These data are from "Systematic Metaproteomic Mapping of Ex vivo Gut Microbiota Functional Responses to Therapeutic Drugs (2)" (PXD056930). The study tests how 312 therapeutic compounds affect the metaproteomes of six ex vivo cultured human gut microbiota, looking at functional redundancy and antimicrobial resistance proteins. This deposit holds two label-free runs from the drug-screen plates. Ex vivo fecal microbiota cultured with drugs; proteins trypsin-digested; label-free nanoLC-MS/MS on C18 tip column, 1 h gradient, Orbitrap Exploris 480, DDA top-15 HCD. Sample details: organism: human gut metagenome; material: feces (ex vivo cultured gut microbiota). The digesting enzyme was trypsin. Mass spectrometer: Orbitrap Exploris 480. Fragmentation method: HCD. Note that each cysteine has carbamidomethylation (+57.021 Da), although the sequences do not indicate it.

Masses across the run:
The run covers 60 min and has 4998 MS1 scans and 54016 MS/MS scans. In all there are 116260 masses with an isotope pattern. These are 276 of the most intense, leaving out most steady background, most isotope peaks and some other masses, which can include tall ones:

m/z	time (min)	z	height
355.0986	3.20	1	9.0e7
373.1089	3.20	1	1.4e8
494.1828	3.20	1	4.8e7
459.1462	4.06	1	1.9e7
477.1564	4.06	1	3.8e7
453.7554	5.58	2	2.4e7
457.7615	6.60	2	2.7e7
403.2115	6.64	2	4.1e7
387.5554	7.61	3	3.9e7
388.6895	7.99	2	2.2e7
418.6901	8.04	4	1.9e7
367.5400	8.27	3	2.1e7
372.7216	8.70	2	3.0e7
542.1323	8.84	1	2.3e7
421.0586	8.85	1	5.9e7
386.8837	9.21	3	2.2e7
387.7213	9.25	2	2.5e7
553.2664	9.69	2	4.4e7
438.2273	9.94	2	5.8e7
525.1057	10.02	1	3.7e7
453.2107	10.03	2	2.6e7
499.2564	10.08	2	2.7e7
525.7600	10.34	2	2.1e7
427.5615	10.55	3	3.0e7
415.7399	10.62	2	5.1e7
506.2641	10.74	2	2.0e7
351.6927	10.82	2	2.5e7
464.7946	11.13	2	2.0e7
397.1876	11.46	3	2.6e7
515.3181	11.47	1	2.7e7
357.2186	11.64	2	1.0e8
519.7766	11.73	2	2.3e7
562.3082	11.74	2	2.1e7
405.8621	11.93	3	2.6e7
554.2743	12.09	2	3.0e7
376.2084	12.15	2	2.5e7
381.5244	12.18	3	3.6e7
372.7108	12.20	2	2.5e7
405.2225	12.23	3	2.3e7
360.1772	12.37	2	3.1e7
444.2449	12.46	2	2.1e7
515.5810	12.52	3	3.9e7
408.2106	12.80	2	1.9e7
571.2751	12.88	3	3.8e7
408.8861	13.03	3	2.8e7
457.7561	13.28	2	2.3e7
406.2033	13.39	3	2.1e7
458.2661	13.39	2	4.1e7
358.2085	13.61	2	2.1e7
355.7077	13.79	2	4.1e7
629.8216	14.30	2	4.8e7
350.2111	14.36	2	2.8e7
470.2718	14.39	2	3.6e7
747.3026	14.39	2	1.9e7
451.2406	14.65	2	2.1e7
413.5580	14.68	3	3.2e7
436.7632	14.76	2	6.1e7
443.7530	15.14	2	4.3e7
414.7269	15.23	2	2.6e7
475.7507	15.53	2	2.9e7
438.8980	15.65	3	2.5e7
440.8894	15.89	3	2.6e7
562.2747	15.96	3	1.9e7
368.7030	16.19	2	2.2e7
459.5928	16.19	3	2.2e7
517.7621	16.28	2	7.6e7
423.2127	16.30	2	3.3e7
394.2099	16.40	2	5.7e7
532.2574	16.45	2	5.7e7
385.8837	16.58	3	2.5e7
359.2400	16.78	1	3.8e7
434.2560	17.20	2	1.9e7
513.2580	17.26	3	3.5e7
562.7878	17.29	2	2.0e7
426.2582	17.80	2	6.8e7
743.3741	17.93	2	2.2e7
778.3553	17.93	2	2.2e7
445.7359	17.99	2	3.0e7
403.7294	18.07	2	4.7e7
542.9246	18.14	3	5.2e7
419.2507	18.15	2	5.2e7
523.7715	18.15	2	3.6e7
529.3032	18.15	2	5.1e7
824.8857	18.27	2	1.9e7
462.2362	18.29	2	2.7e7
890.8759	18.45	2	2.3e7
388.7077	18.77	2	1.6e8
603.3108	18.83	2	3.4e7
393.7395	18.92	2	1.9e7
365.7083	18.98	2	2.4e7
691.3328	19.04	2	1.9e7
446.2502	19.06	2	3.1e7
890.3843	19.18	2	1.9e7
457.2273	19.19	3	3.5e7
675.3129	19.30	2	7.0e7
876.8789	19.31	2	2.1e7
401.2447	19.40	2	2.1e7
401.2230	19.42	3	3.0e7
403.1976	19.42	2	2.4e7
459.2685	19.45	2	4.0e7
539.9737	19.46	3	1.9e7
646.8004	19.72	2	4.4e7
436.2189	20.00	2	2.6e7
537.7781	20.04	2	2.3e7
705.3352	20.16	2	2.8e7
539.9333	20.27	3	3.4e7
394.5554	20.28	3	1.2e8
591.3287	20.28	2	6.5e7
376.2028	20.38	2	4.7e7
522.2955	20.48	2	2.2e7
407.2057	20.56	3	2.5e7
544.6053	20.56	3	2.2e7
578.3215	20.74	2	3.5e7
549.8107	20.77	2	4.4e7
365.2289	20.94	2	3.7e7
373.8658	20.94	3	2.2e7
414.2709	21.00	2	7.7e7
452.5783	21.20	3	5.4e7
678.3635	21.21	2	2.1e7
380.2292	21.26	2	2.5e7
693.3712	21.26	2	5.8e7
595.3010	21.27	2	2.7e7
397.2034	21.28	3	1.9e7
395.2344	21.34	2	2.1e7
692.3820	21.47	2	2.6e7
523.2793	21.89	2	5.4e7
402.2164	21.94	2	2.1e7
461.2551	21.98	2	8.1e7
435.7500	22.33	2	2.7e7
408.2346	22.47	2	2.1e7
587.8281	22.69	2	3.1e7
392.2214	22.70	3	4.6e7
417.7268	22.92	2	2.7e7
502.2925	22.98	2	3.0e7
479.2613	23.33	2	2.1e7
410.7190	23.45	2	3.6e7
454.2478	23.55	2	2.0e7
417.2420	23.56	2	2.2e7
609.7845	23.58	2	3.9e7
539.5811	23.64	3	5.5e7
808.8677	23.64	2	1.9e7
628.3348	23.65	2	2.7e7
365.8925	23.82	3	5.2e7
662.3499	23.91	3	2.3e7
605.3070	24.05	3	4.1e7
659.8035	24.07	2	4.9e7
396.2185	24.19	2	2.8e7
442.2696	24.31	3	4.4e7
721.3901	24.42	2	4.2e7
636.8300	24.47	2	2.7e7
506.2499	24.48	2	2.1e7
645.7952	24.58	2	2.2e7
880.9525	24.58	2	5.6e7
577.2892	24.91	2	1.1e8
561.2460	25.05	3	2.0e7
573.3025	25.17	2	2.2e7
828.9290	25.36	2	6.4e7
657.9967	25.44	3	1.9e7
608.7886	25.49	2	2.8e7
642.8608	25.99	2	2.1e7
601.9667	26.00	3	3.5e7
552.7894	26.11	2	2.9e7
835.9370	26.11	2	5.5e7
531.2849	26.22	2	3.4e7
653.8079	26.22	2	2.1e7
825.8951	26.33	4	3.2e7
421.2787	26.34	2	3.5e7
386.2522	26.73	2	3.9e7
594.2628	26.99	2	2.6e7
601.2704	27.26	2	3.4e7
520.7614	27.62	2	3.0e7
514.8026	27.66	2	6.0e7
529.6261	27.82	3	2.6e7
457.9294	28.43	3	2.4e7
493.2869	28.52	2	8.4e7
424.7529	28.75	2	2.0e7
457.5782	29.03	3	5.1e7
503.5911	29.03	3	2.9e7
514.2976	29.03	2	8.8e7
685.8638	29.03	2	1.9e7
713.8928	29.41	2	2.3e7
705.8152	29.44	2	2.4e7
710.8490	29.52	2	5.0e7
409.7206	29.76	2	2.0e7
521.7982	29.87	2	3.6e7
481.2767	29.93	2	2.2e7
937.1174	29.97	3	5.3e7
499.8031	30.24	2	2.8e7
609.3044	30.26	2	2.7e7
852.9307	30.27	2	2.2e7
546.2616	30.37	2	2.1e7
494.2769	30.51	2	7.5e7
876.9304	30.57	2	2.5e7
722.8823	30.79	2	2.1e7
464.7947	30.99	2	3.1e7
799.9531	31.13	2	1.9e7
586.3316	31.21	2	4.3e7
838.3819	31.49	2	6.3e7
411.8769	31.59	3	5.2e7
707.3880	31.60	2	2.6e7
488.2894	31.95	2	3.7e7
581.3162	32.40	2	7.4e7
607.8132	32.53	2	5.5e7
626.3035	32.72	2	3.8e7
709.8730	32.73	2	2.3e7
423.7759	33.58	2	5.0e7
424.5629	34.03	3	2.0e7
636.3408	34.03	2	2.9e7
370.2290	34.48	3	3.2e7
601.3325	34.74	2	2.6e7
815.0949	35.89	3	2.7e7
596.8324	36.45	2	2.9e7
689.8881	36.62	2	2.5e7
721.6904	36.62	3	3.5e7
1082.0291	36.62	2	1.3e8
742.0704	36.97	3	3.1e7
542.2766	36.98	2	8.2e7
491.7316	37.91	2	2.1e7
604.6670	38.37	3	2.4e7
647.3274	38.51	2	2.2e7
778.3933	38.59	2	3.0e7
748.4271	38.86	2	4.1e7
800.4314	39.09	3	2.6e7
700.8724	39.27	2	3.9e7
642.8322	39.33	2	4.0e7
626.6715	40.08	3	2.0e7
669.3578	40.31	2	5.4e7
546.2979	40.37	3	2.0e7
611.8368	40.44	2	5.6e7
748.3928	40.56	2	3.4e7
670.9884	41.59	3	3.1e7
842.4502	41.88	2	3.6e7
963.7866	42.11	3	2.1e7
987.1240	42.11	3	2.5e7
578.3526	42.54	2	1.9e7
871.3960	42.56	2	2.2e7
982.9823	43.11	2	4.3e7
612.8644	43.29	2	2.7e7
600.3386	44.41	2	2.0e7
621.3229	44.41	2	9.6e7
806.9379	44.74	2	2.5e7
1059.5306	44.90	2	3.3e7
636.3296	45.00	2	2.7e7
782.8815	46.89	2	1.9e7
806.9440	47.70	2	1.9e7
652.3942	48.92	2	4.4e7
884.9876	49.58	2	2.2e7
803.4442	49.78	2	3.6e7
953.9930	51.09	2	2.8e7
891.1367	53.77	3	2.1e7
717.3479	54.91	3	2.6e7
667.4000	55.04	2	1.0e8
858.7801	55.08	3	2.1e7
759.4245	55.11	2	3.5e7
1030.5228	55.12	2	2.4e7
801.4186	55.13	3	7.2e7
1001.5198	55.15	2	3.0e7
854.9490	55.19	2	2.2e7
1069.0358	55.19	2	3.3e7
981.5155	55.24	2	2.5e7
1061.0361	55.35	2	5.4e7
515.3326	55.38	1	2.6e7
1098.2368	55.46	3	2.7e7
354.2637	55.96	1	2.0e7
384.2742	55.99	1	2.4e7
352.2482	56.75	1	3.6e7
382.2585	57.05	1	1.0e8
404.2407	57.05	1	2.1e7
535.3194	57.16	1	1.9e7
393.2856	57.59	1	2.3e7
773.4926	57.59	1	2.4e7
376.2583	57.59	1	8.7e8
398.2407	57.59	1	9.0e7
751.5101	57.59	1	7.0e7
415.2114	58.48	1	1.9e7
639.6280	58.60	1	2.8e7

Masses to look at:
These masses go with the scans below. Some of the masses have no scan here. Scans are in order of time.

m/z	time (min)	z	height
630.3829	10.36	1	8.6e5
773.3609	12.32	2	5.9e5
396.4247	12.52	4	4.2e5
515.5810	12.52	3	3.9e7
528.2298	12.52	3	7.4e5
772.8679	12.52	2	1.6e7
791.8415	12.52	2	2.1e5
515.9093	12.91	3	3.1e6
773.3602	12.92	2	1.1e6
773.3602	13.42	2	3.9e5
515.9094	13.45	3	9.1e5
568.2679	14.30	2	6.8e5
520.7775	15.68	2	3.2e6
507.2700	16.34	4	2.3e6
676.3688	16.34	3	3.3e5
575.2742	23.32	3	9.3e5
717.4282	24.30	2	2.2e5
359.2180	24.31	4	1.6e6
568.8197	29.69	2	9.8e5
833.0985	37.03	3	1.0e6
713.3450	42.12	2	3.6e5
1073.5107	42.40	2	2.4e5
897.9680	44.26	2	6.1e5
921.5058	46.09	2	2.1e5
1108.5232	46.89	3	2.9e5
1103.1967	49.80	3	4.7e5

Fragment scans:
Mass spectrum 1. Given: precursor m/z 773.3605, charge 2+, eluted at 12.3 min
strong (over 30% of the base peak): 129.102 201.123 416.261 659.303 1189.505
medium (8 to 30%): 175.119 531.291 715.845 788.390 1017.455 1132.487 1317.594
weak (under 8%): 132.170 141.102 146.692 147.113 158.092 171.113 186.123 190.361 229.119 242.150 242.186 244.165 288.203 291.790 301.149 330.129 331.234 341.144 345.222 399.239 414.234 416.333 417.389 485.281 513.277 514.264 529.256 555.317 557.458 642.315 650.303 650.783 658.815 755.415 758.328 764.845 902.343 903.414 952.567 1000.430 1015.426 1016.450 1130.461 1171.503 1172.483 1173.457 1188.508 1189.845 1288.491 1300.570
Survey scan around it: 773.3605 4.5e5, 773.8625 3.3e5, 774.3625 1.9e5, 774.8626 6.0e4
Matches:
  DIKGDNDEQN(+0.98)AGIR [secure]
Fragment matches:
m/z 175.119: y1
m/z 288.203: y2
m/z 345.222: y3
m/z 416.261: y4
m/z 531.291: y5
m/z 788.390: y7
m/z 903.414: y8
m/z 1017.455: y9
m/z 1132.487: y10
m/z 1189.505: y11
m/z 1317.594: y12
m/z 659.303: y12(2+)
m/z 715.845: y13(2+)
m/z 229.119: b2
m/z 414.234: b4
m/z 529.256: b5
m/z 758.328: b7
m/z 1015.426: b9
m/z 1130.461: b10
m/z 158.092: y1-NH3
m/z 399.239: y4-NH3
m/z 514.264: y5-NH3
m/z 642.315: y6-NH3
m/z 1000.430: y9-NH3
m/z 1171.503: y11-H2O
m/z 1172.483: y11-NH3
m/z 1300.570: y12-NH3
m/z 650.303: y12-H2O(2+)
m/z 650.783: y12-NH3(2+)
m/z 201.123: a2
m/z 764.845: precursor-NH3(2+)
m/z 171.113: int(GI)
m/z 186.123: int(KG)
m/z 242.150: int(AGI)
m/z 242.186: int(IK)
m/z 301.149: int(KGD)

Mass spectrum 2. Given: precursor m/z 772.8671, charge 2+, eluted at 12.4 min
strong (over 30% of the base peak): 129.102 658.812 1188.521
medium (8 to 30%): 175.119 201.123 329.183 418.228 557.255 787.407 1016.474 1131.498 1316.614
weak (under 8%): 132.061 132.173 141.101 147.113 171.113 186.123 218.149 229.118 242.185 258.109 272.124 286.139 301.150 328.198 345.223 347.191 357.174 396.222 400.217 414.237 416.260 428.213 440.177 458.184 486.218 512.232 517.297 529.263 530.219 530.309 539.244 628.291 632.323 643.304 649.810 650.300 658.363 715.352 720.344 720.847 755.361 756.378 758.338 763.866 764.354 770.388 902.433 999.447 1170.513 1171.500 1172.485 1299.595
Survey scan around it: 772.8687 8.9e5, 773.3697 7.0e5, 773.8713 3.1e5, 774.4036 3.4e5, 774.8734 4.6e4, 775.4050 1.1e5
Compared with scan 1, the neutral mass is about 0.99 Da lighter. Recurring here: that scan's b2, b4, b5, b7, y1, y3 and y4. Shifted by that mass: that scan's y5 to 530.309, y7 to 787.407, y8 to 902.433, y9 to 1016.474, y10 to 1131.498.
Matches:
  DIKGDNDEQNAGIR [secure]
Fragment matches:
m/z 175.119: y1
m/z 345.223: y3
m/z 416.260: y4
m/z 530.309: y5
m/z 658.363: y6
m/z 787.407: y7
m/z 902.433: y8
m/z 1016.474: y9
m/z 1131.498: y10
m/z 1188.521: y11
m/z 1316.614: y12
m/z 658.812: y12(2+)
m/z 715.352: y13(2+)
m/z 229.118: b2
m/z 414.237: b4
m/z 529.263: b5
m/z 643.304: b6
m/z 758.338: b7
m/z 328.198: y3-NH3
m/z 770.388: y7-NH3
m/z 999.447: y9-NH3
m/z 557.255: y10-H2O(2+)
m/z 1170.513: y11-H2O
m/z 1171.500: y11-NH3
m/z 1299.595: y12-NH3
m/z 649.810: y12-H2O(2+)
m/z 650.300: y12-NH3(2+)
m/z 396.222: b4-H2O
m/z 512.232: b5-NH3
m/z 201.123: a2
m/z 763.866: precursor-H2O(2+)
m/z 764.354: precursor-NH3(2+)
m/z 171.113: int(GI)
m/z 186.123: int(KG)
m/z 242.185: int(IK)
m/z 258.109: int(EQ)
m/z 301.150: int(KGD)

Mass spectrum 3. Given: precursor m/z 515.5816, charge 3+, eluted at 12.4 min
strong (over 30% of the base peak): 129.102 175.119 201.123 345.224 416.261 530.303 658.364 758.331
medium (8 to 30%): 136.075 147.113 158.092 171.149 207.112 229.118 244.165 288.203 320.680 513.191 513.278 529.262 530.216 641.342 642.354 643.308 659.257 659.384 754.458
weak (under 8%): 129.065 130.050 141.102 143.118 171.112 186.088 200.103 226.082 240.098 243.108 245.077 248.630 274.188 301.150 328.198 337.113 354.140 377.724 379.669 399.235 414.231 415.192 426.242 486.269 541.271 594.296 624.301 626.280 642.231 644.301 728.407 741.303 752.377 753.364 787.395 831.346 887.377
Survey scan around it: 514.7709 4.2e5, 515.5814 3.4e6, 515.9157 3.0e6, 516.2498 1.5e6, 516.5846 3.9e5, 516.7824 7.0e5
The same neutral mass as scan 2, in a different charge state and at about the same time. Recurring here: that scan's b5, b6, b7, y1, y3, y4, y5 and y6.
Matches:
  DIKGDNDEQNAGIR [secure]
Fragment matches:
m/z 175.119: y1
m/z 288.203: y2
m/z 345.224: y3
m/z 416.261: y4
m/z 530.303: y5
m/z 658.364: y6
m/z 229.118: b2
m/z 414.231: b4
m/z 529.262: b5
m/z 643.308: b6
m/z 758.331: b7
m/z 379.669: b7(2+)
m/z 887.377: b8
m/z 158.092: y1-NH3
m/z 328.198: y3-NH3
m/z 399.235: y4-NH3
m/z 513.278: y5-NH3
m/z 641.342: y6-NH3
m/z 626.280: b6-NH3
m/z 741.303: b7-NH3
m/z 201.123: a2
m/z 129.065: int(AG)
m/z 143.118: int(GI-CO)
m/z 171.112: int(GI)
m/z 186.088: int(NA)
m/z 243.108: int(QN)
m/z 245.077: int(DE)
m/z 301.150: int(KGD)
m/z 415.192: int(KGDN)

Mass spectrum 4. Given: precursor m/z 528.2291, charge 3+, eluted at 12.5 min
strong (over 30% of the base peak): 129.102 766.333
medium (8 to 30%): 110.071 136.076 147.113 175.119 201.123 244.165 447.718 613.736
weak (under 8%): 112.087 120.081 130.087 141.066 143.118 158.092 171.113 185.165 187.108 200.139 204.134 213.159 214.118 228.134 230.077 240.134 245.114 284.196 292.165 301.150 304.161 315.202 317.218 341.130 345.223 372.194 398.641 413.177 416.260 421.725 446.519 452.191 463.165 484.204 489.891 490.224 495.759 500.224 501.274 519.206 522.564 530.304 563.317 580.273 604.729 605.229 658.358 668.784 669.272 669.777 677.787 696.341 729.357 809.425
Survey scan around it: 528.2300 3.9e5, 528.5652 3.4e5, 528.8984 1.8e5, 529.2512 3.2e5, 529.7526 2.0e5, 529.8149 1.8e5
Against scan 3, this peptide measures about 37.94 Da heavier. Shared peaks include that scan's y1, y3, y4, y5 and y6. Moved by the same mass, divided by the ion's charge: that scan's b7(2+) to 398.641.
Matches:
  DIKGDNDEQNAGIR + a calcium ion in place of two protons (+37.947 Da) (site open) [probable]
Fragment matches:
m/z 175.119: y1
m/z 345.223: y3
m/z 416.260: y4
m/z 530.304: y5
m/z 658.358: y6
m/z 613.736: y11(2+)
m/z 677.787: y12(2+)
m/z 452.191: y12(3+)
m/z 341.130: b6(2+)
m/z 398.641: b7(2+)
m/z 463.165: b8(2+)
m/z 158.092: y1-NH3
m/z 500.224: y9-NH3(2+)
m/z 604.729: y11-H2O(2+)
m/z 605.229: y11-NH3(2+)
m/z 668.784: y12-H2O(2+)
m/z 669.272: y12-NH3(2+)
m/z 201.123: a2
m/z 112.087: immonium R-NH3
m/z 669.777: y12-NH3(2+)+i

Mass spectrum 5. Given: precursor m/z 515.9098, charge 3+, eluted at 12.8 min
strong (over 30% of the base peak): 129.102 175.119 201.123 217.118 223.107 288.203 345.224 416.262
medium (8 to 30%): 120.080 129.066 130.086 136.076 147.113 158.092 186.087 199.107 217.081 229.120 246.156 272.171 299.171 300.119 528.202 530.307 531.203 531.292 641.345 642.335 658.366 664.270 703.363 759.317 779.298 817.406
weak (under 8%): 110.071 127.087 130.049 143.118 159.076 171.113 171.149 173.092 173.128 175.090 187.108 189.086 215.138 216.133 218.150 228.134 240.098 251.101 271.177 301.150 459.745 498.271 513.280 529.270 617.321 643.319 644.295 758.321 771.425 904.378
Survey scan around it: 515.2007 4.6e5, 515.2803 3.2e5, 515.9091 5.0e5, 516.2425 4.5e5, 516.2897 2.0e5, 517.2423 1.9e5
Same neutral mass as scan 1, at another charge. A modification may sit on another residue here, which would move the fragments between the two sites. Recurring here: that scan's b2, y1, y2, y3 and y4.
Matches:
  DIKGDN(+0.98)DEQNAGIR [probable]
Fragment matches:
m/z 175.119: y1
m/z 288.203: y2
m/z 345.224: y3
m/z 416.262: y4
m/z 530.307: y5
m/z 658.366: y6
m/z 229.120: b2
m/z 529.270: b5
m/z 644.295: b6
m/z 759.317: b7
m/z 158.092: y1-NH3
m/z 271.177: y2-NH3
m/z 513.280: y5-NH3
m/z 641.345: y6-NH3
m/z 199.107: b4-NH3(2+)
m/z 201.123: a2
m/z 301.150: int(KGD)

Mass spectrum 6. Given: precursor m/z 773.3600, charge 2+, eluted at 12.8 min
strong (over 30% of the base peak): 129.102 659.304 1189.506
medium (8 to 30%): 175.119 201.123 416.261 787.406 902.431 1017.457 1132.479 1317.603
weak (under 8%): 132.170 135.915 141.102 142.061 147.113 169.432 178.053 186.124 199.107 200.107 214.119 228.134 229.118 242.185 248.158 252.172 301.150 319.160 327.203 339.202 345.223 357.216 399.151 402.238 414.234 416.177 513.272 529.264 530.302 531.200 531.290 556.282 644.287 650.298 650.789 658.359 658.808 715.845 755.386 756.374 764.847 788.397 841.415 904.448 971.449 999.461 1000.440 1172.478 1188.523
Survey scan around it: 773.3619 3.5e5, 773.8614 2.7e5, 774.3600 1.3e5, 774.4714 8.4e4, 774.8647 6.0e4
Same precursor as scan 1. A modification may sit on another residue here, which would move the fragments between the two sites. The peaks in common include that scan's y3, y4, y9, y10, y11, y12, y12(2+) and y13(2+).
Matches:
  DIKGDN(+0.98)DEQNAGIR [secure]
Fragment matches:
m/z 175.119: y1
m/z 345.223: y3
m/z 416.261: y4
m/z 530.302: y5
m/z 658.359: y6
m/z 787.406: y7
m/z 902.431: y8
m/z 1017.457: y9
m/z 1132.479: y10
m/z 1189.506: y11
m/z 1317.603: y12
m/z 659.304: y12(2+)
m/z 715.845: y13(2+)
m/z 229.118: b2
m/z 357.216: b3
m/z 414.234: b4
m/z 529.264: b5
m/z 644.287: b6
m/z 513.272: y5-NH3
m/z 1000.440: y9-NH3
m/z 1172.478: y11-NH3
m/z 650.298: y12-H2O(2+)
m/z 650.789: y12-NH3(2+)
m/z 339.202: b3-H2O
m/z 201.123: a2
m/z 764.847: precursor-NH3(2+)
m/z 186.124: int(KG)
m/z 242.185: int(IK)
m/z 301.150: int(KGD)
m/z 416.177: int(KGDN(+0.98))

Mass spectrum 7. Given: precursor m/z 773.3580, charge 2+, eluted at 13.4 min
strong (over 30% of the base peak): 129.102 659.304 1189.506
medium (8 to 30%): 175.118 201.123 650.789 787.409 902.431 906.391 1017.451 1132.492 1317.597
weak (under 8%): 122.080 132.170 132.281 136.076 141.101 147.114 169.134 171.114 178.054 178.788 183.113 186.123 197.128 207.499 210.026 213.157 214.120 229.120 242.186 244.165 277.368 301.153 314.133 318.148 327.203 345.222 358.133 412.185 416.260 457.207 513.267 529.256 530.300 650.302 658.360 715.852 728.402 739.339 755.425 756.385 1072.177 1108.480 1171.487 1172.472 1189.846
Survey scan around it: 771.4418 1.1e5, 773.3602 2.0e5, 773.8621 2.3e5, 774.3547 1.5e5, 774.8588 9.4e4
Same precursor as scan 6. The peaks in common include scan 6's y7, y8, y9, y10, y11, y12, y12(2+) and y13(2+).
Matches:
  DIKGDN(+0.98)DEQNAGIR [secure]
Fragment matches:
m/z 175.118: y1
m/z 345.222: y3
m/z 416.260: y4
m/z 530.300: y5
m/z 658.360: y6
m/z 787.409: y7
m/z 902.431: y8
m/z 1017.451: y9
m/z 1132.492: y10
m/z 1189.506: y11
m/z 1317.597: y12
m/z 659.304: y12(2+)
m/z 715.852: y13(2+)
m/z 229.120: b2
m/z 529.256: b5
m/z 1171.487: y11-H2O
m/z 1172.472: y11-NH3
m/z 650.302: y12-H2O(2+)
m/z 650.789: y12-NH3(2+)
m/z 201.123: a2
m/z 186.123: int(KG)
m/z 242.186: int(IK)

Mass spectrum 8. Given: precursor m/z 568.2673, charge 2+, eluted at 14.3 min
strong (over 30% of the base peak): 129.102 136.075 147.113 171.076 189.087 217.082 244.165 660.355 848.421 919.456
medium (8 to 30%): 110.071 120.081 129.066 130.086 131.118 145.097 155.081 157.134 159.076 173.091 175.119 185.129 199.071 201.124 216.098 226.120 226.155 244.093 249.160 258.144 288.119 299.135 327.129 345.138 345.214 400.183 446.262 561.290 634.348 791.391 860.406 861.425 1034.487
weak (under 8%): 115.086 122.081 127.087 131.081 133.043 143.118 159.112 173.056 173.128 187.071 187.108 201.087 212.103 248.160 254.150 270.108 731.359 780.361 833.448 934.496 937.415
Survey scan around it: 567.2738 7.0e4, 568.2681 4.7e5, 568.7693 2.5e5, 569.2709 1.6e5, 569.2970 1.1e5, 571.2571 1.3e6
Matches:
  TDAGMVDTTPK [secure]
Fragment matches:
m/z 147.113: y1
m/z 244.165: y2
m/z 345.214: y3
m/z 446.262: y4
m/z 561.290: y5
m/z 660.355: y6
m/z 791.391: y7
m/z 848.421: y8
m/z 919.456: y9
m/z 1034.487: y10
m/z 217.082: b2
m/z 288.119: b3
m/z 345.138: b4
m/z 129.102: y1-H2O
m/z 130.086: y1-NH3
m/z 226.155: y2-H2O
m/z 199.071: b2-H2O
m/z 270.108: b3-H2O
m/z 327.129: b4-H2O
m/z 189.087: a2
m/z 129.066: int(AG)
m/z 159.076: int(DA-CO)
m/z 187.071: int(DA)
m/z 244.093: int(DAG)

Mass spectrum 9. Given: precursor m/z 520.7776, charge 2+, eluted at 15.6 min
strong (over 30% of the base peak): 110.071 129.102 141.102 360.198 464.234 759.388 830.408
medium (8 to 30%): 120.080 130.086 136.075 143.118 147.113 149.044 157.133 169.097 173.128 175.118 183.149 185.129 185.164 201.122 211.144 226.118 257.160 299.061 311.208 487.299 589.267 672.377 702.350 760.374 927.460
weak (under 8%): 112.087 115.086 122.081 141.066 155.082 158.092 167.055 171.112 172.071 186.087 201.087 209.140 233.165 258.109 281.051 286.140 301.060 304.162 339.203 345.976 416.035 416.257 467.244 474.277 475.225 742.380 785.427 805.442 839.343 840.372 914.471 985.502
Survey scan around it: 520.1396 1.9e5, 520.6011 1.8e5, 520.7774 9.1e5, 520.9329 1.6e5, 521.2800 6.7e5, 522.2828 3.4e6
Matches:
  IPAGINDGQR [secure]
Fragment matches:
m/z 175.118: y1
m/z 360.198: y3
m/z 475.225: y4
m/z 589.267: y5
m/z 702.350: y6
m/z 830.408: y8
m/z 927.460: y9
m/z 464.234: y9(2+)
m/z 211.144: b2
m/z 339.203: b4
m/z 158.092: y1-NH3
m/z 183.149: a2
m/z 311.208: a4
m/z 141.102: int(PA-CO)
m/z 143.118: int(GI-CO)
m/z 169.097: int(PA)
m/z 171.112: int(GI)
m/z 186.087: int(GQ)
m/z 226.118: int(PAG)
m/z 112.087: immonium R-NH3

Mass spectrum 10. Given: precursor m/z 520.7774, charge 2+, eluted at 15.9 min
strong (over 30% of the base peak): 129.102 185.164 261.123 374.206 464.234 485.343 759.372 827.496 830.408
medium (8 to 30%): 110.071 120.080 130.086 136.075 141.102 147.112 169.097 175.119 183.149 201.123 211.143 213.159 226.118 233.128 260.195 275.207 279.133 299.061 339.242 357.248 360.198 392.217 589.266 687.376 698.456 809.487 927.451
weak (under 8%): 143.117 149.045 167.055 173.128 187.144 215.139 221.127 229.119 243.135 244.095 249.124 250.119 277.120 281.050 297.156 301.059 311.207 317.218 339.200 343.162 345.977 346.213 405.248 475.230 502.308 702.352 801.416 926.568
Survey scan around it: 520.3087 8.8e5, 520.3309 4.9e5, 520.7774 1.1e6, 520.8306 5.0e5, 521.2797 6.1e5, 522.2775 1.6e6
The same precursor as scan 9 and at about the same time. Shared peaks include that scan's b2, b4, y1, y3, y5, y6, y8 and y9(2+).
Matches:
  IPAGINDGQR [secure]
Fragment matches:
m/z 175.119: y1
m/z 360.198: y3
m/z 589.266: y5
m/z 702.352: y6
m/z 759.372: y7
m/z 830.408: y8
m/z 464.234: y9(2+)
m/z 211.143: b2
m/z 339.200: b4
m/z 343.162: y6-NH3(2+)
m/z 183.149: a2
m/z 311.207: a4
m/z 226.118: int(PAG)
Probably co-isolated: LVEGGVPIKK [z=2] - y1 147.112, b2 213.159, y2 275.207, y4 485.343, y7 698.456, y8 827.496, y9 926.568

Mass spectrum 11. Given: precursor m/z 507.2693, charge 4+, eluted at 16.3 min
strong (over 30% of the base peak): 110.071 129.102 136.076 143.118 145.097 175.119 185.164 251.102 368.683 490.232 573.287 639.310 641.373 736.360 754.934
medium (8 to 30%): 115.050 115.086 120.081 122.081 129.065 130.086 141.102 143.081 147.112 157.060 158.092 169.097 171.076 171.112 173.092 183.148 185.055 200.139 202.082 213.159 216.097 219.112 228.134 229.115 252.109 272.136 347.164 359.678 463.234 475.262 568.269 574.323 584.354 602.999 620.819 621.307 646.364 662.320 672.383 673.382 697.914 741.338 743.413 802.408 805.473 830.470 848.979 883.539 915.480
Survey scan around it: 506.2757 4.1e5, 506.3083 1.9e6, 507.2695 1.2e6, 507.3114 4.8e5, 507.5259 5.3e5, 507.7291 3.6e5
Matches:
  SNQSTNINQRPIVVKGDR [probable]
Fragment matches:
m/z 175.119: y1
m/z 347.164: y3
m/z 475.262: y4
m/z 574.323: y5
m/z 883.539: y8
m/z 584.354: y10(2+)
m/z 641.373: y11(2+)
m/z 697.914: y12(2+)
m/z 754.934: y13(2+)
m/z 805.473: y14(2+)
m/z 848.979: y15(2+)
m/z 202.082: b2
m/z 158.092: y1-NH3
m/z 272.136: y2-H2O
m/z 185.055: b2-NH3

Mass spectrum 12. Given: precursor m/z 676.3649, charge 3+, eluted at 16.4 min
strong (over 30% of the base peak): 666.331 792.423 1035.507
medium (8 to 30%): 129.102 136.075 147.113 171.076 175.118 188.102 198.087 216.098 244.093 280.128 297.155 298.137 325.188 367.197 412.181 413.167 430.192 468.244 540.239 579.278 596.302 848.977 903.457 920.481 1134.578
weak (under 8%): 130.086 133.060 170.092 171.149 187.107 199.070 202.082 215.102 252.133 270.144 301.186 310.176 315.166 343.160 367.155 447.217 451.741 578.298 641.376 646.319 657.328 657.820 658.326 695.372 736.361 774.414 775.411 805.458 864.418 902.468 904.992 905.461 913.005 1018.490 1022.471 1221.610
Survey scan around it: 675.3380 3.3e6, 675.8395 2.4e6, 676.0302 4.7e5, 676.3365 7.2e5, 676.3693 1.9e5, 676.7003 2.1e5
Matches:
  SNQSTNINQRPIVVKGDR at M+1 [favoured]
Fragment matches:
m/z 175.118: y1
m/z 641.376: y11(2+)
m/z 805.458: y14(2+)
m/z 848.977: y15(2+)
m/z 913.005: y16(2+)
m/z 202.082: b2

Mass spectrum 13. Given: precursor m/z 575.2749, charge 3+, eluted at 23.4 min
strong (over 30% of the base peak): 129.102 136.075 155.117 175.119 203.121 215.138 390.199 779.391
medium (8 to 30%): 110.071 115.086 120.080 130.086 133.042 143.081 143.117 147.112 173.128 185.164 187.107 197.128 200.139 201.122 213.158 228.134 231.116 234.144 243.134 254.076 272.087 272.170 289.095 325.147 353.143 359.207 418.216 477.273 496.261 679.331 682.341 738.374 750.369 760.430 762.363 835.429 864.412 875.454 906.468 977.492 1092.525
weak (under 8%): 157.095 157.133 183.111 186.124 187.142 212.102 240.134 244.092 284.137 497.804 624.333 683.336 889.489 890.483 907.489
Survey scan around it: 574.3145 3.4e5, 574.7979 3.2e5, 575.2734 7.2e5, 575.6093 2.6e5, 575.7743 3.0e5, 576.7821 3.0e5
Matches:
  VMAGCLDINASDKSSR [secure]
Fragment matches:
m/z 175.119: y1
m/z 477.273: y4
m/z 679.331: y6
m/z 750.369: y7
m/z 864.412: y8
m/z 977.492: y9
m/z 1092.525: y10
m/z 683.336: y12(2+)
m/z 231.116: b2
m/z 284.137: b3-H2O
m/z 203.121: a2
m/z 133.042: immonium C(cam)

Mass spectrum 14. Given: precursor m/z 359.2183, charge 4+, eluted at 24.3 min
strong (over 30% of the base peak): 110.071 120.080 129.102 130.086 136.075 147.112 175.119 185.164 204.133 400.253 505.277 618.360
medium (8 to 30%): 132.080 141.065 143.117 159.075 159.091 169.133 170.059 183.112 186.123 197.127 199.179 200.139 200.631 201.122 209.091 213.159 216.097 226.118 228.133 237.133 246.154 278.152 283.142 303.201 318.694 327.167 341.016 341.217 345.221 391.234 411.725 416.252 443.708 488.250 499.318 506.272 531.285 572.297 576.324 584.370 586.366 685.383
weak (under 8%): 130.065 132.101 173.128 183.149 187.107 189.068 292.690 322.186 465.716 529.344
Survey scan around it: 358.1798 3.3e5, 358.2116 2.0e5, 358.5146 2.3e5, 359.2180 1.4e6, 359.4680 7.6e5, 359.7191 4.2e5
Matches:
  LDKTNIIHVPVGK [secure]
Fragment matches:
m/z 147.112: y1
m/z 204.133: y2
m/z 303.201: y3
m/z 400.253: y4
m/z 200.631: y4(2+)
m/z 499.318: y5
m/z 318.694: y6(2+)
m/z 572.297: b5
m/z 685.383: b6
m/z 129.102: y1-H2O
m/z 130.086: y1-NH3
m/z 186.123: y2-H2O
m/z 187.107: y2-NH3
m/z 201.122: a2
m/z 341.217: int(NII)
m/z 110.071: immonium H

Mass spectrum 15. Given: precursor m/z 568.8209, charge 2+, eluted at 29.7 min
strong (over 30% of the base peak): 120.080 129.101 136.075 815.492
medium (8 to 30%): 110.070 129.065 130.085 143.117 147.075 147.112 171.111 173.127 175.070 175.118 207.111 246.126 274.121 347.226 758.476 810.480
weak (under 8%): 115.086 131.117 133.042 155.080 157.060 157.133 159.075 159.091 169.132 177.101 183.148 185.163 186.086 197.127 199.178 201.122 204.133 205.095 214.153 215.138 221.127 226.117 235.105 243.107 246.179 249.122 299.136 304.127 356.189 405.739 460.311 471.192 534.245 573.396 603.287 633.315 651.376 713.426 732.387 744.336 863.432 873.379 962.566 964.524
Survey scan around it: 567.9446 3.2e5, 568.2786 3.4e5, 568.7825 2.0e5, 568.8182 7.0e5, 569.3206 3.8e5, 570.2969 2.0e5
Matches:
  SSFGGQIITVK [secure]
Fragment matches:
m/z 147.112: y1
m/z 246.179: y2
m/z 347.226: y3
m/z 460.311: y4
m/z 573.396: y5
m/z 758.476: y7
m/z 815.492: y8
m/z 962.566: y9
m/z 175.070: b2
m/z 129.101: y1-H2O
m/z 130.085: y1-NH3
m/z 157.060: b2-H2O
m/z 304.127: b3-H2O
m/z 147.075: a2
m/z 173.127: int(TV-CO)
m/z 177.101: int(FG-CO)
m/z 186.086: int(GQ)
m/z 197.127: int(IT-H2O)
m/z 201.122: int(TV)
m/z 205.095: int(FG)
m/z 207.111: int(SF-CO)
m/z 215.138: int(IT)
m/z 235.105: int(SF)
m/z 243.107: int(GGQ)
m/z 356.189: int(GGQI)
m/z 120.080: immonium F
Probably co-isolated: GEFHPFTGPVVSNEGK [z=3] - y2 204.133, b4 471.192, y5 534.245, y6 633.315, y7 732.387, b8 873.379

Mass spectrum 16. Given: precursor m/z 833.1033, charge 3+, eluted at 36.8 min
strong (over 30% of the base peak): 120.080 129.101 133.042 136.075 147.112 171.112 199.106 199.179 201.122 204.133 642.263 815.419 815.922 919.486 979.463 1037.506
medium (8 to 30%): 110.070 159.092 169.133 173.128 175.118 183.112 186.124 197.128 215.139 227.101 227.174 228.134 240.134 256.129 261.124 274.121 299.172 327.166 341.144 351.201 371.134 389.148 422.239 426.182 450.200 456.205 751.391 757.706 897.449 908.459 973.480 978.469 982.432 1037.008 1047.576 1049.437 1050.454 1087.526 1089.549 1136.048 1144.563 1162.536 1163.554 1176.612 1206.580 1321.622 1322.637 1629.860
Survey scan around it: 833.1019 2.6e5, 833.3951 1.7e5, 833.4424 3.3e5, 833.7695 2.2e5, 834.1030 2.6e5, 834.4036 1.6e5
Matches:
  LIPTGAEGEPENLEKPASLEAFGK [secure]
Fragment matches:
m/z 147.112: y1
m/z 204.133: y2
m/z 351.201: y3
m/z 422.239: y4
m/z 751.391: y7
m/z 919.486: y9
m/z 1047.576: y10
m/z 1176.612: y11
m/z 1629.860: y15
m/z 815.419: y15(2+)
m/z 908.459: y17(2+)
m/z 1037.008: y20(2+)
m/z 1087.526: y21(2+)
m/z 1136.048: y22(2+)
m/z 757.706: y22(3+)
m/z 227.174: b2
m/z 129.101: y1-H2O
m/z 186.124: y2-H2O
m/z 199.179: a2
m/z 256.129: int(PTG)
m/z 327.166: int(PTGA)
m/z 341.144: int(PEN)
m/z 456.205: int(PTGAE)
m/z 120.080: immonium F
m/z 815.922: y15(2+)+i
m/z 1037.506: y20(2+)+i

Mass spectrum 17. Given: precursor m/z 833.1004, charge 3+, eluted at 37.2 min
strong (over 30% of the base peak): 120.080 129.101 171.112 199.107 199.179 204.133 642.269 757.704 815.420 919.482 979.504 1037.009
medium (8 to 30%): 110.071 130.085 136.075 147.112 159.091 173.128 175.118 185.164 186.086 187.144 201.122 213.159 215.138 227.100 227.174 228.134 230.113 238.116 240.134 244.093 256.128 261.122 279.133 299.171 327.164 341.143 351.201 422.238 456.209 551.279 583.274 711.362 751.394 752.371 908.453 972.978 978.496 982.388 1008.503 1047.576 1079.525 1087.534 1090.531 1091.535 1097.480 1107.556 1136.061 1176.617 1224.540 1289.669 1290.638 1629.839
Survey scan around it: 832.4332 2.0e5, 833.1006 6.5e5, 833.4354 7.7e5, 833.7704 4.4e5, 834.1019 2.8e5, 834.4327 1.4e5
Same precursor as scan 16 and at about the same time. Recurring here: that scan's y11, y15, y15(2+), y17(2+), y20(2+), y21(2+), y22(2+) and y22(3+).
Matches:
  LIPTGAEGEPENLEKPASLEAFGK [secure]
Fragment matches:
m/z 147.112: y1
m/z 204.133: y2
m/z 351.201: y3
m/z 422.238: y4
m/z 551.279: y5
m/z 751.394: y7
m/z 919.482: y9
m/z 1047.576: y10
m/z 1176.617: y11
m/z 1629.839: y15
m/z 815.420: y15(2+)
m/z 908.453: y17(2+)
m/z 972.978: y18(2+)
m/z 1008.503: y19(2+)
m/z 1037.009: y20(2+)
m/z 1087.534: y21(2+)
m/z 1136.061: y22(2+)
m/z 757.704: y22(3+)
m/z 227.174: b2
m/z 129.101: y1-H2O
m/z 130.085: y1-NH3
m/z 199.179: a2
m/z 171.112: int(PT-CO)
m/z 173.128: int(SL-CO)
m/z 199.107: int(PT)
m/z 201.122: int(SL)
m/z 227.100: int(EP)
m/z 228.134: int(NL)
m/z 230.113: int(TGA)
m/z 238.116: int(PTG-H2O)
m/z 244.093: int(EN)
m/z 256.128: int(PTG)
m/z 327.164: int(PTGA)
m/z 341.143: int(PEN)
m/z 456.209: int(PTGAE)
m/z 711.362: int(PENLEK)
m/z 120.080: immonium F

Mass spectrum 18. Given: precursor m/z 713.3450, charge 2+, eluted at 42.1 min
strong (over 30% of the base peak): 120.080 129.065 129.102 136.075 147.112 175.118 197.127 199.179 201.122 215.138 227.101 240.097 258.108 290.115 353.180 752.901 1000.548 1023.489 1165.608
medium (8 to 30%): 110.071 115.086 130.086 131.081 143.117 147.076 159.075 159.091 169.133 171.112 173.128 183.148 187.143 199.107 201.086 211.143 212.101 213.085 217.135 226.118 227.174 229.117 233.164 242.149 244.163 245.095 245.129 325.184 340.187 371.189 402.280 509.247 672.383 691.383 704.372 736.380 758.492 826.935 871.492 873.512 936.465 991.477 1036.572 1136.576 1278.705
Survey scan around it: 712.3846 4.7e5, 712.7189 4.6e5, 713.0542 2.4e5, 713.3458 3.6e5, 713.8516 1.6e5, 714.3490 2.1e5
Matches:
  SAMLSNMACSLIK [probable]
Fragment matches:
m/z 147.112: y1
m/z 691.383: y6
m/z 936.465: y8
m/z 1023.489: y9
m/z 1136.576: y10
m/z 159.075: b2
m/z 290.115: b3
m/z 129.102: y1-H2O
m/z 130.086: y1-NH3
m/z 131.081: a2
Probably co-isolated: EQLIFPEIEYDKIDKVR [z=3] - y1 175.118, b2 258.108, b3 371.189, y3 402.280, y7 873.512, y8 1036.572, y9 1165.608, y10 1278.705

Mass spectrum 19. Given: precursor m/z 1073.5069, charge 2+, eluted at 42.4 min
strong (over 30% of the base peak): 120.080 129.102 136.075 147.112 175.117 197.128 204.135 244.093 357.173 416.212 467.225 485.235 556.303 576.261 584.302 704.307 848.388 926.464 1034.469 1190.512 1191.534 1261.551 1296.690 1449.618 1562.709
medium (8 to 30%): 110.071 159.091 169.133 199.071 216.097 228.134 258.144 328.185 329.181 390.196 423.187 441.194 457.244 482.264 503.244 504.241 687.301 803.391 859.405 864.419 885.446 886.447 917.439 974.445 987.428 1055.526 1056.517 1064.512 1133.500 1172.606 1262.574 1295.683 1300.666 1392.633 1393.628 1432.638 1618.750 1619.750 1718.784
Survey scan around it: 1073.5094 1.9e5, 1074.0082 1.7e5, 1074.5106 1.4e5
Matches:
  N(+0.98)GALAGVLGMAGSENVQGEDQK [secure]
Fragment matches:
m/z 147.112: y1
m/z 390.196: y3
m/z 576.261: y5
m/z 704.307: y6
m/z 803.391: y7
m/z 917.439: y8
m/z 1133.500: y10
m/z 1190.512: y11
m/z 1261.551: y12
m/z 1392.633: y13
m/z 1449.618: y14
m/z 1562.709: y15
m/z 1718.784: y17
m/z 244.093: b3
m/z 357.173: b4
m/z 485.235: b6
m/z 584.302: b7
m/z 885.446: b10
m/z 129.102: y1-H2O
m/z 258.144: y2-NH3
m/z 687.301: y6-NH3
m/z 467.225: b6-H2O
m/z 216.097: a3
m/z 329.181: a4
m/z 556.303: a7
m/z 1064.512: precursor-H2O(2+)
m/z 228.134: int(VQ)
m/z 886.447: b10+i
m/z 1393.628: y13+i

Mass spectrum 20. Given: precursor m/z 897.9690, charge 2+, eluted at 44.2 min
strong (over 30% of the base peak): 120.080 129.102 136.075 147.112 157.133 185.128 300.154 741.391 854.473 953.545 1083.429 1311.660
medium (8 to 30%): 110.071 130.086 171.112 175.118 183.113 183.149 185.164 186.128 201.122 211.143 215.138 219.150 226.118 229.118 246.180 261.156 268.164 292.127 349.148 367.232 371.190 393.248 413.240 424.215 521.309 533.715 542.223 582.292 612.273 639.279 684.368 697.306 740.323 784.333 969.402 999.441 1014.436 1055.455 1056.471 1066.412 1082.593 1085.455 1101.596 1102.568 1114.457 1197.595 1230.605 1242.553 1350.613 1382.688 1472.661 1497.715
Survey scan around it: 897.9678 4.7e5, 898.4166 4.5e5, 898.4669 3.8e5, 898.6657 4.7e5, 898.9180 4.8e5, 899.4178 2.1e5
Matches:
  LALDANDEVIGYQFVK [secure]
Fragment matches:
m/z 147.112: y1
m/z 246.180: y2
m/z 393.248: y3
m/z 521.309: y4
m/z 684.368: y5
m/z 741.391: y6
m/z 854.473: y7
m/z 953.545: y8
m/z 1082.593: y9
m/z 1311.660: y11
m/z 1382.688: y12
m/z 1497.715: y13
m/z 185.128: b2
m/z 413.240: b4
m/z 129.102: y1-H2O
m/z 130.086: y1-NH3
m/z 157.133: a2
m/z 171.112: int(IG)
m/z 201.122: int(LD-CO)
m/z 229.118: int(LD)
m/z 292.127: int(YQ)
m/z 300.154: int(ALD)
m/z 349.148: int(GYQ)
m/z 371.190: int(ALDA)
m/z 120.080: immonium F
m/z 136.075: immonium Y

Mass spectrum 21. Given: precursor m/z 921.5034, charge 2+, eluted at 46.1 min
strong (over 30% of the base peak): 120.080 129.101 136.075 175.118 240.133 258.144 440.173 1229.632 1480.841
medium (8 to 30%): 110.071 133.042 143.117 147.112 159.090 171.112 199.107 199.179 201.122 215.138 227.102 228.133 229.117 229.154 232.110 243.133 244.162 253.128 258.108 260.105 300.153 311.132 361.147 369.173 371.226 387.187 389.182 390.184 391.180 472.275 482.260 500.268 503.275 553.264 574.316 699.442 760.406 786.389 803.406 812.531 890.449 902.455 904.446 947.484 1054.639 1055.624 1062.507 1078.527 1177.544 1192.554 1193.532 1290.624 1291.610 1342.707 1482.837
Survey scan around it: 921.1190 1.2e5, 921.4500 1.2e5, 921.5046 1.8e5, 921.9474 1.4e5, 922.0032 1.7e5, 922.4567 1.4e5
Matches:
  GSLIELPTEAASVAELNK [probable]
Fragment matches:
m/z 147.112: y1
m/z 503.275: y4
m/z 574.316: y5
m/z 760.406: y7
m/z 1229.632: y12
m/z 1342.707: y13
m/z 258.144: b3
m/z 371.226: b4
m/z 500.268: b5
m/z 129.101: y1-H2O
m/z 240.133: b3-H2O
m/z 482.260: b5-H2O
m/z 472.275: a5
m/z 300.153: int(VAE)
m/z 387.187: int(SVAE)

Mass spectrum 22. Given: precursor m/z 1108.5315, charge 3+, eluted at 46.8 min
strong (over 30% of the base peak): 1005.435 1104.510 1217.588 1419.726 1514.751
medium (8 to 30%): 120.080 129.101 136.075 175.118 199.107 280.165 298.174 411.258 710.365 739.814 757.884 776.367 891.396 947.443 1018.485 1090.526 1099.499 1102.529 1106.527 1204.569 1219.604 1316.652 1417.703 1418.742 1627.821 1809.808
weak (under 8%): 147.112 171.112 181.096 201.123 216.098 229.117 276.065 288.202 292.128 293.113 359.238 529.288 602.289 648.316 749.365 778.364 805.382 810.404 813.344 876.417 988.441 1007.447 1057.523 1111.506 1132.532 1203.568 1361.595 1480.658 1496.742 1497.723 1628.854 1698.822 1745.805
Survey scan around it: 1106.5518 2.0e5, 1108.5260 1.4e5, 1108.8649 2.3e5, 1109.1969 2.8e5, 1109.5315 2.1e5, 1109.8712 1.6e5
Matches:
  TKAEVM(+15.99)EAAANACDFALPTVLVNDQCEALR [secure]
Fragment matches:
m/z 175.118: y1
m/z 288.202: y2
m/z 359.238: y3
m/z 648.316: y5
m/z 776.367: y6
m/z 891.396: y7
m/z 1005.435: y8
m/z 1104.510: y9
m/z 1217.588: y10
m/z 1316.652: y11
m/z 1417.703: y12
m/z 1514.751: y13
m/z 757.884: y13(2+)
m/z 1627.821: y14
m/z 529.288: b5
m/z 805.382: b7
m/z 876.417: b8
m/z 947.443: b9
m/z 1018.485: b10
m/z 1132.532: b11
m/z 1203.568: b12
m/z 602.289: b12(2+)
m/z 739.814: b14(2+)
m/z 813.344: b15(2+)
m/z 1809.808: b17
m/z 1496.742: y13-H2O
m/z 1497.723: y13-NH3
m/z 749.365: y13-NH3(2+)
m/z 1745.805: b17-CH4SO
m/z 1102.529: precursor-H2O(3+)
m/z 171.112: int(PT-CO)
m/z 181.096: int(PT-H2O)
m/z 199.107: int(PT)
m/z 201.123: int(TV)
m/z 229.117: int(EV)
m/z 276.065: int(CD)
m/z 280.165: int(PTV-H2O)
m/z 298.174: int(PTV)
m/z 411.258: int(LPTV)
m/z 120.080: immonium F

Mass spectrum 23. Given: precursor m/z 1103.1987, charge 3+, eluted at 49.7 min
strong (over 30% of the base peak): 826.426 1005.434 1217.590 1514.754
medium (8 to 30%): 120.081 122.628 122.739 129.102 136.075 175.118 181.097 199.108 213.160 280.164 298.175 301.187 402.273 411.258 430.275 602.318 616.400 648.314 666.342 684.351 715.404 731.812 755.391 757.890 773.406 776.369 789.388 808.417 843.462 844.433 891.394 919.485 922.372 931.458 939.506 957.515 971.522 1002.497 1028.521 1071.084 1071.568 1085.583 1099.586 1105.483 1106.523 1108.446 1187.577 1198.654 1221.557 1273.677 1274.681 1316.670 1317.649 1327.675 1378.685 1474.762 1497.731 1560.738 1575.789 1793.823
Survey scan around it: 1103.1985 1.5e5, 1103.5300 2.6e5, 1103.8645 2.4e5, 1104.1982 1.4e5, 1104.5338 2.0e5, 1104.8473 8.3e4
Relative to scan 22, this peptide measures about 16.00 Da lighter. Shared peaks include scan 22's y5, y6, y7, y8, y10, y11, y13 and y13(2+). Shifted by that mass, divided by the ion's charge: scan 22's b7 to 789.388, b9 to 931.458, b10 to 1002.497, b12 to 1187.577, b14(2+) to 731.812.
Matches:
  TKAEVMEAAANACDFALPTVLVNDQCEALR [probable]
Fragment matches:
m/z 175.118: y1
m/z 648.314: y5
m/z 776.369: y6
m/z 891.394: y7
m/z 1005.434: y8
m/z 1217.590: y10
m/z 1316.670: y11
m/z 1514.754: y13
m/z 757.890: y13(2+)
m/z 301.187: b3
m/z 789.388: b7
m/z 931.458: b9
m/z 1002.497: b10
m/z 1187.577: b12
m/z 731.812: b14(2+)
m/z 1793.823: b17
m/z 1497.731: y13-NH3
m/z 280.164: int(PTV-H2O)
m/z 298.175: int(PTV)
m/z 411.258: int(LPTV)
m/z 120.081: immonium F

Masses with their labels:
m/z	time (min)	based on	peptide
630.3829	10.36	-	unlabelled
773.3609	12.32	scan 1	DIKGDNDEQN(+0.98)AGIR
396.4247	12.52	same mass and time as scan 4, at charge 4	DIKGDNDEQNAGIR with a calcium ion in place of two protons (+37.947 Da); the site is not settled
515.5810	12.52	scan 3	DIKGDNDEQNAGIR
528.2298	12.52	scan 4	DIKGDNDEQNAGIR with a calcium ion in place of two protons (+37.947 Da) (unlocalised)
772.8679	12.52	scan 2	DIKGDNDEQNAGIR
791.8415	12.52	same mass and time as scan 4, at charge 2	DIKGDNDEQNAGIR, carrying a calcium ion in place of two protons (+37.947 Da) at an undetermined site
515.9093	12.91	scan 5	DIKGDN(+0.98)DEQNAGIR
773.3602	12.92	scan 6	DIKGDN(+0.98)DEQNAGIR
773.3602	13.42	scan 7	DIKGDN(+0.98)DEQNAGIR
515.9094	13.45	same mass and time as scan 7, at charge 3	DIKGDN(+0.98)DEQNAGIR
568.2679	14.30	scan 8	TDAGMVDTTPK
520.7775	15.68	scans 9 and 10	IPAGINDGQR
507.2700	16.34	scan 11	SNQSTNINQRPIVVKGDR
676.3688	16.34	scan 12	SNQSTNINQRPIVVKGDR at M+1 (uncertain)
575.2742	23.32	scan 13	VMAGCLDINASDKSSR
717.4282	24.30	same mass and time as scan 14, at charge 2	LDKTNIIHVPVGK
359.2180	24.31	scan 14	LDKTNIIHVPVGK
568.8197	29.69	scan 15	SSFGGQIITVK
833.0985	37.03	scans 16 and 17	LIPTGAEGEPENLEKPASLEAFGK
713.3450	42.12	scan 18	SAMLSNMACSLIK
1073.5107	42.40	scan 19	N(+0.98)GALAGVLGMAGSENVQGEDQK
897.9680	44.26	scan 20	LALDANDEVIGYQFVK
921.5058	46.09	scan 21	GSLIELPTEAASVAELNK
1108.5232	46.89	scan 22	TKAEVM(+15.99)EAAANACDFALPTVLVNDQCEALR
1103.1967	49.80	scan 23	TKAEVMEAAANACDFALPTVLVNDQCEALR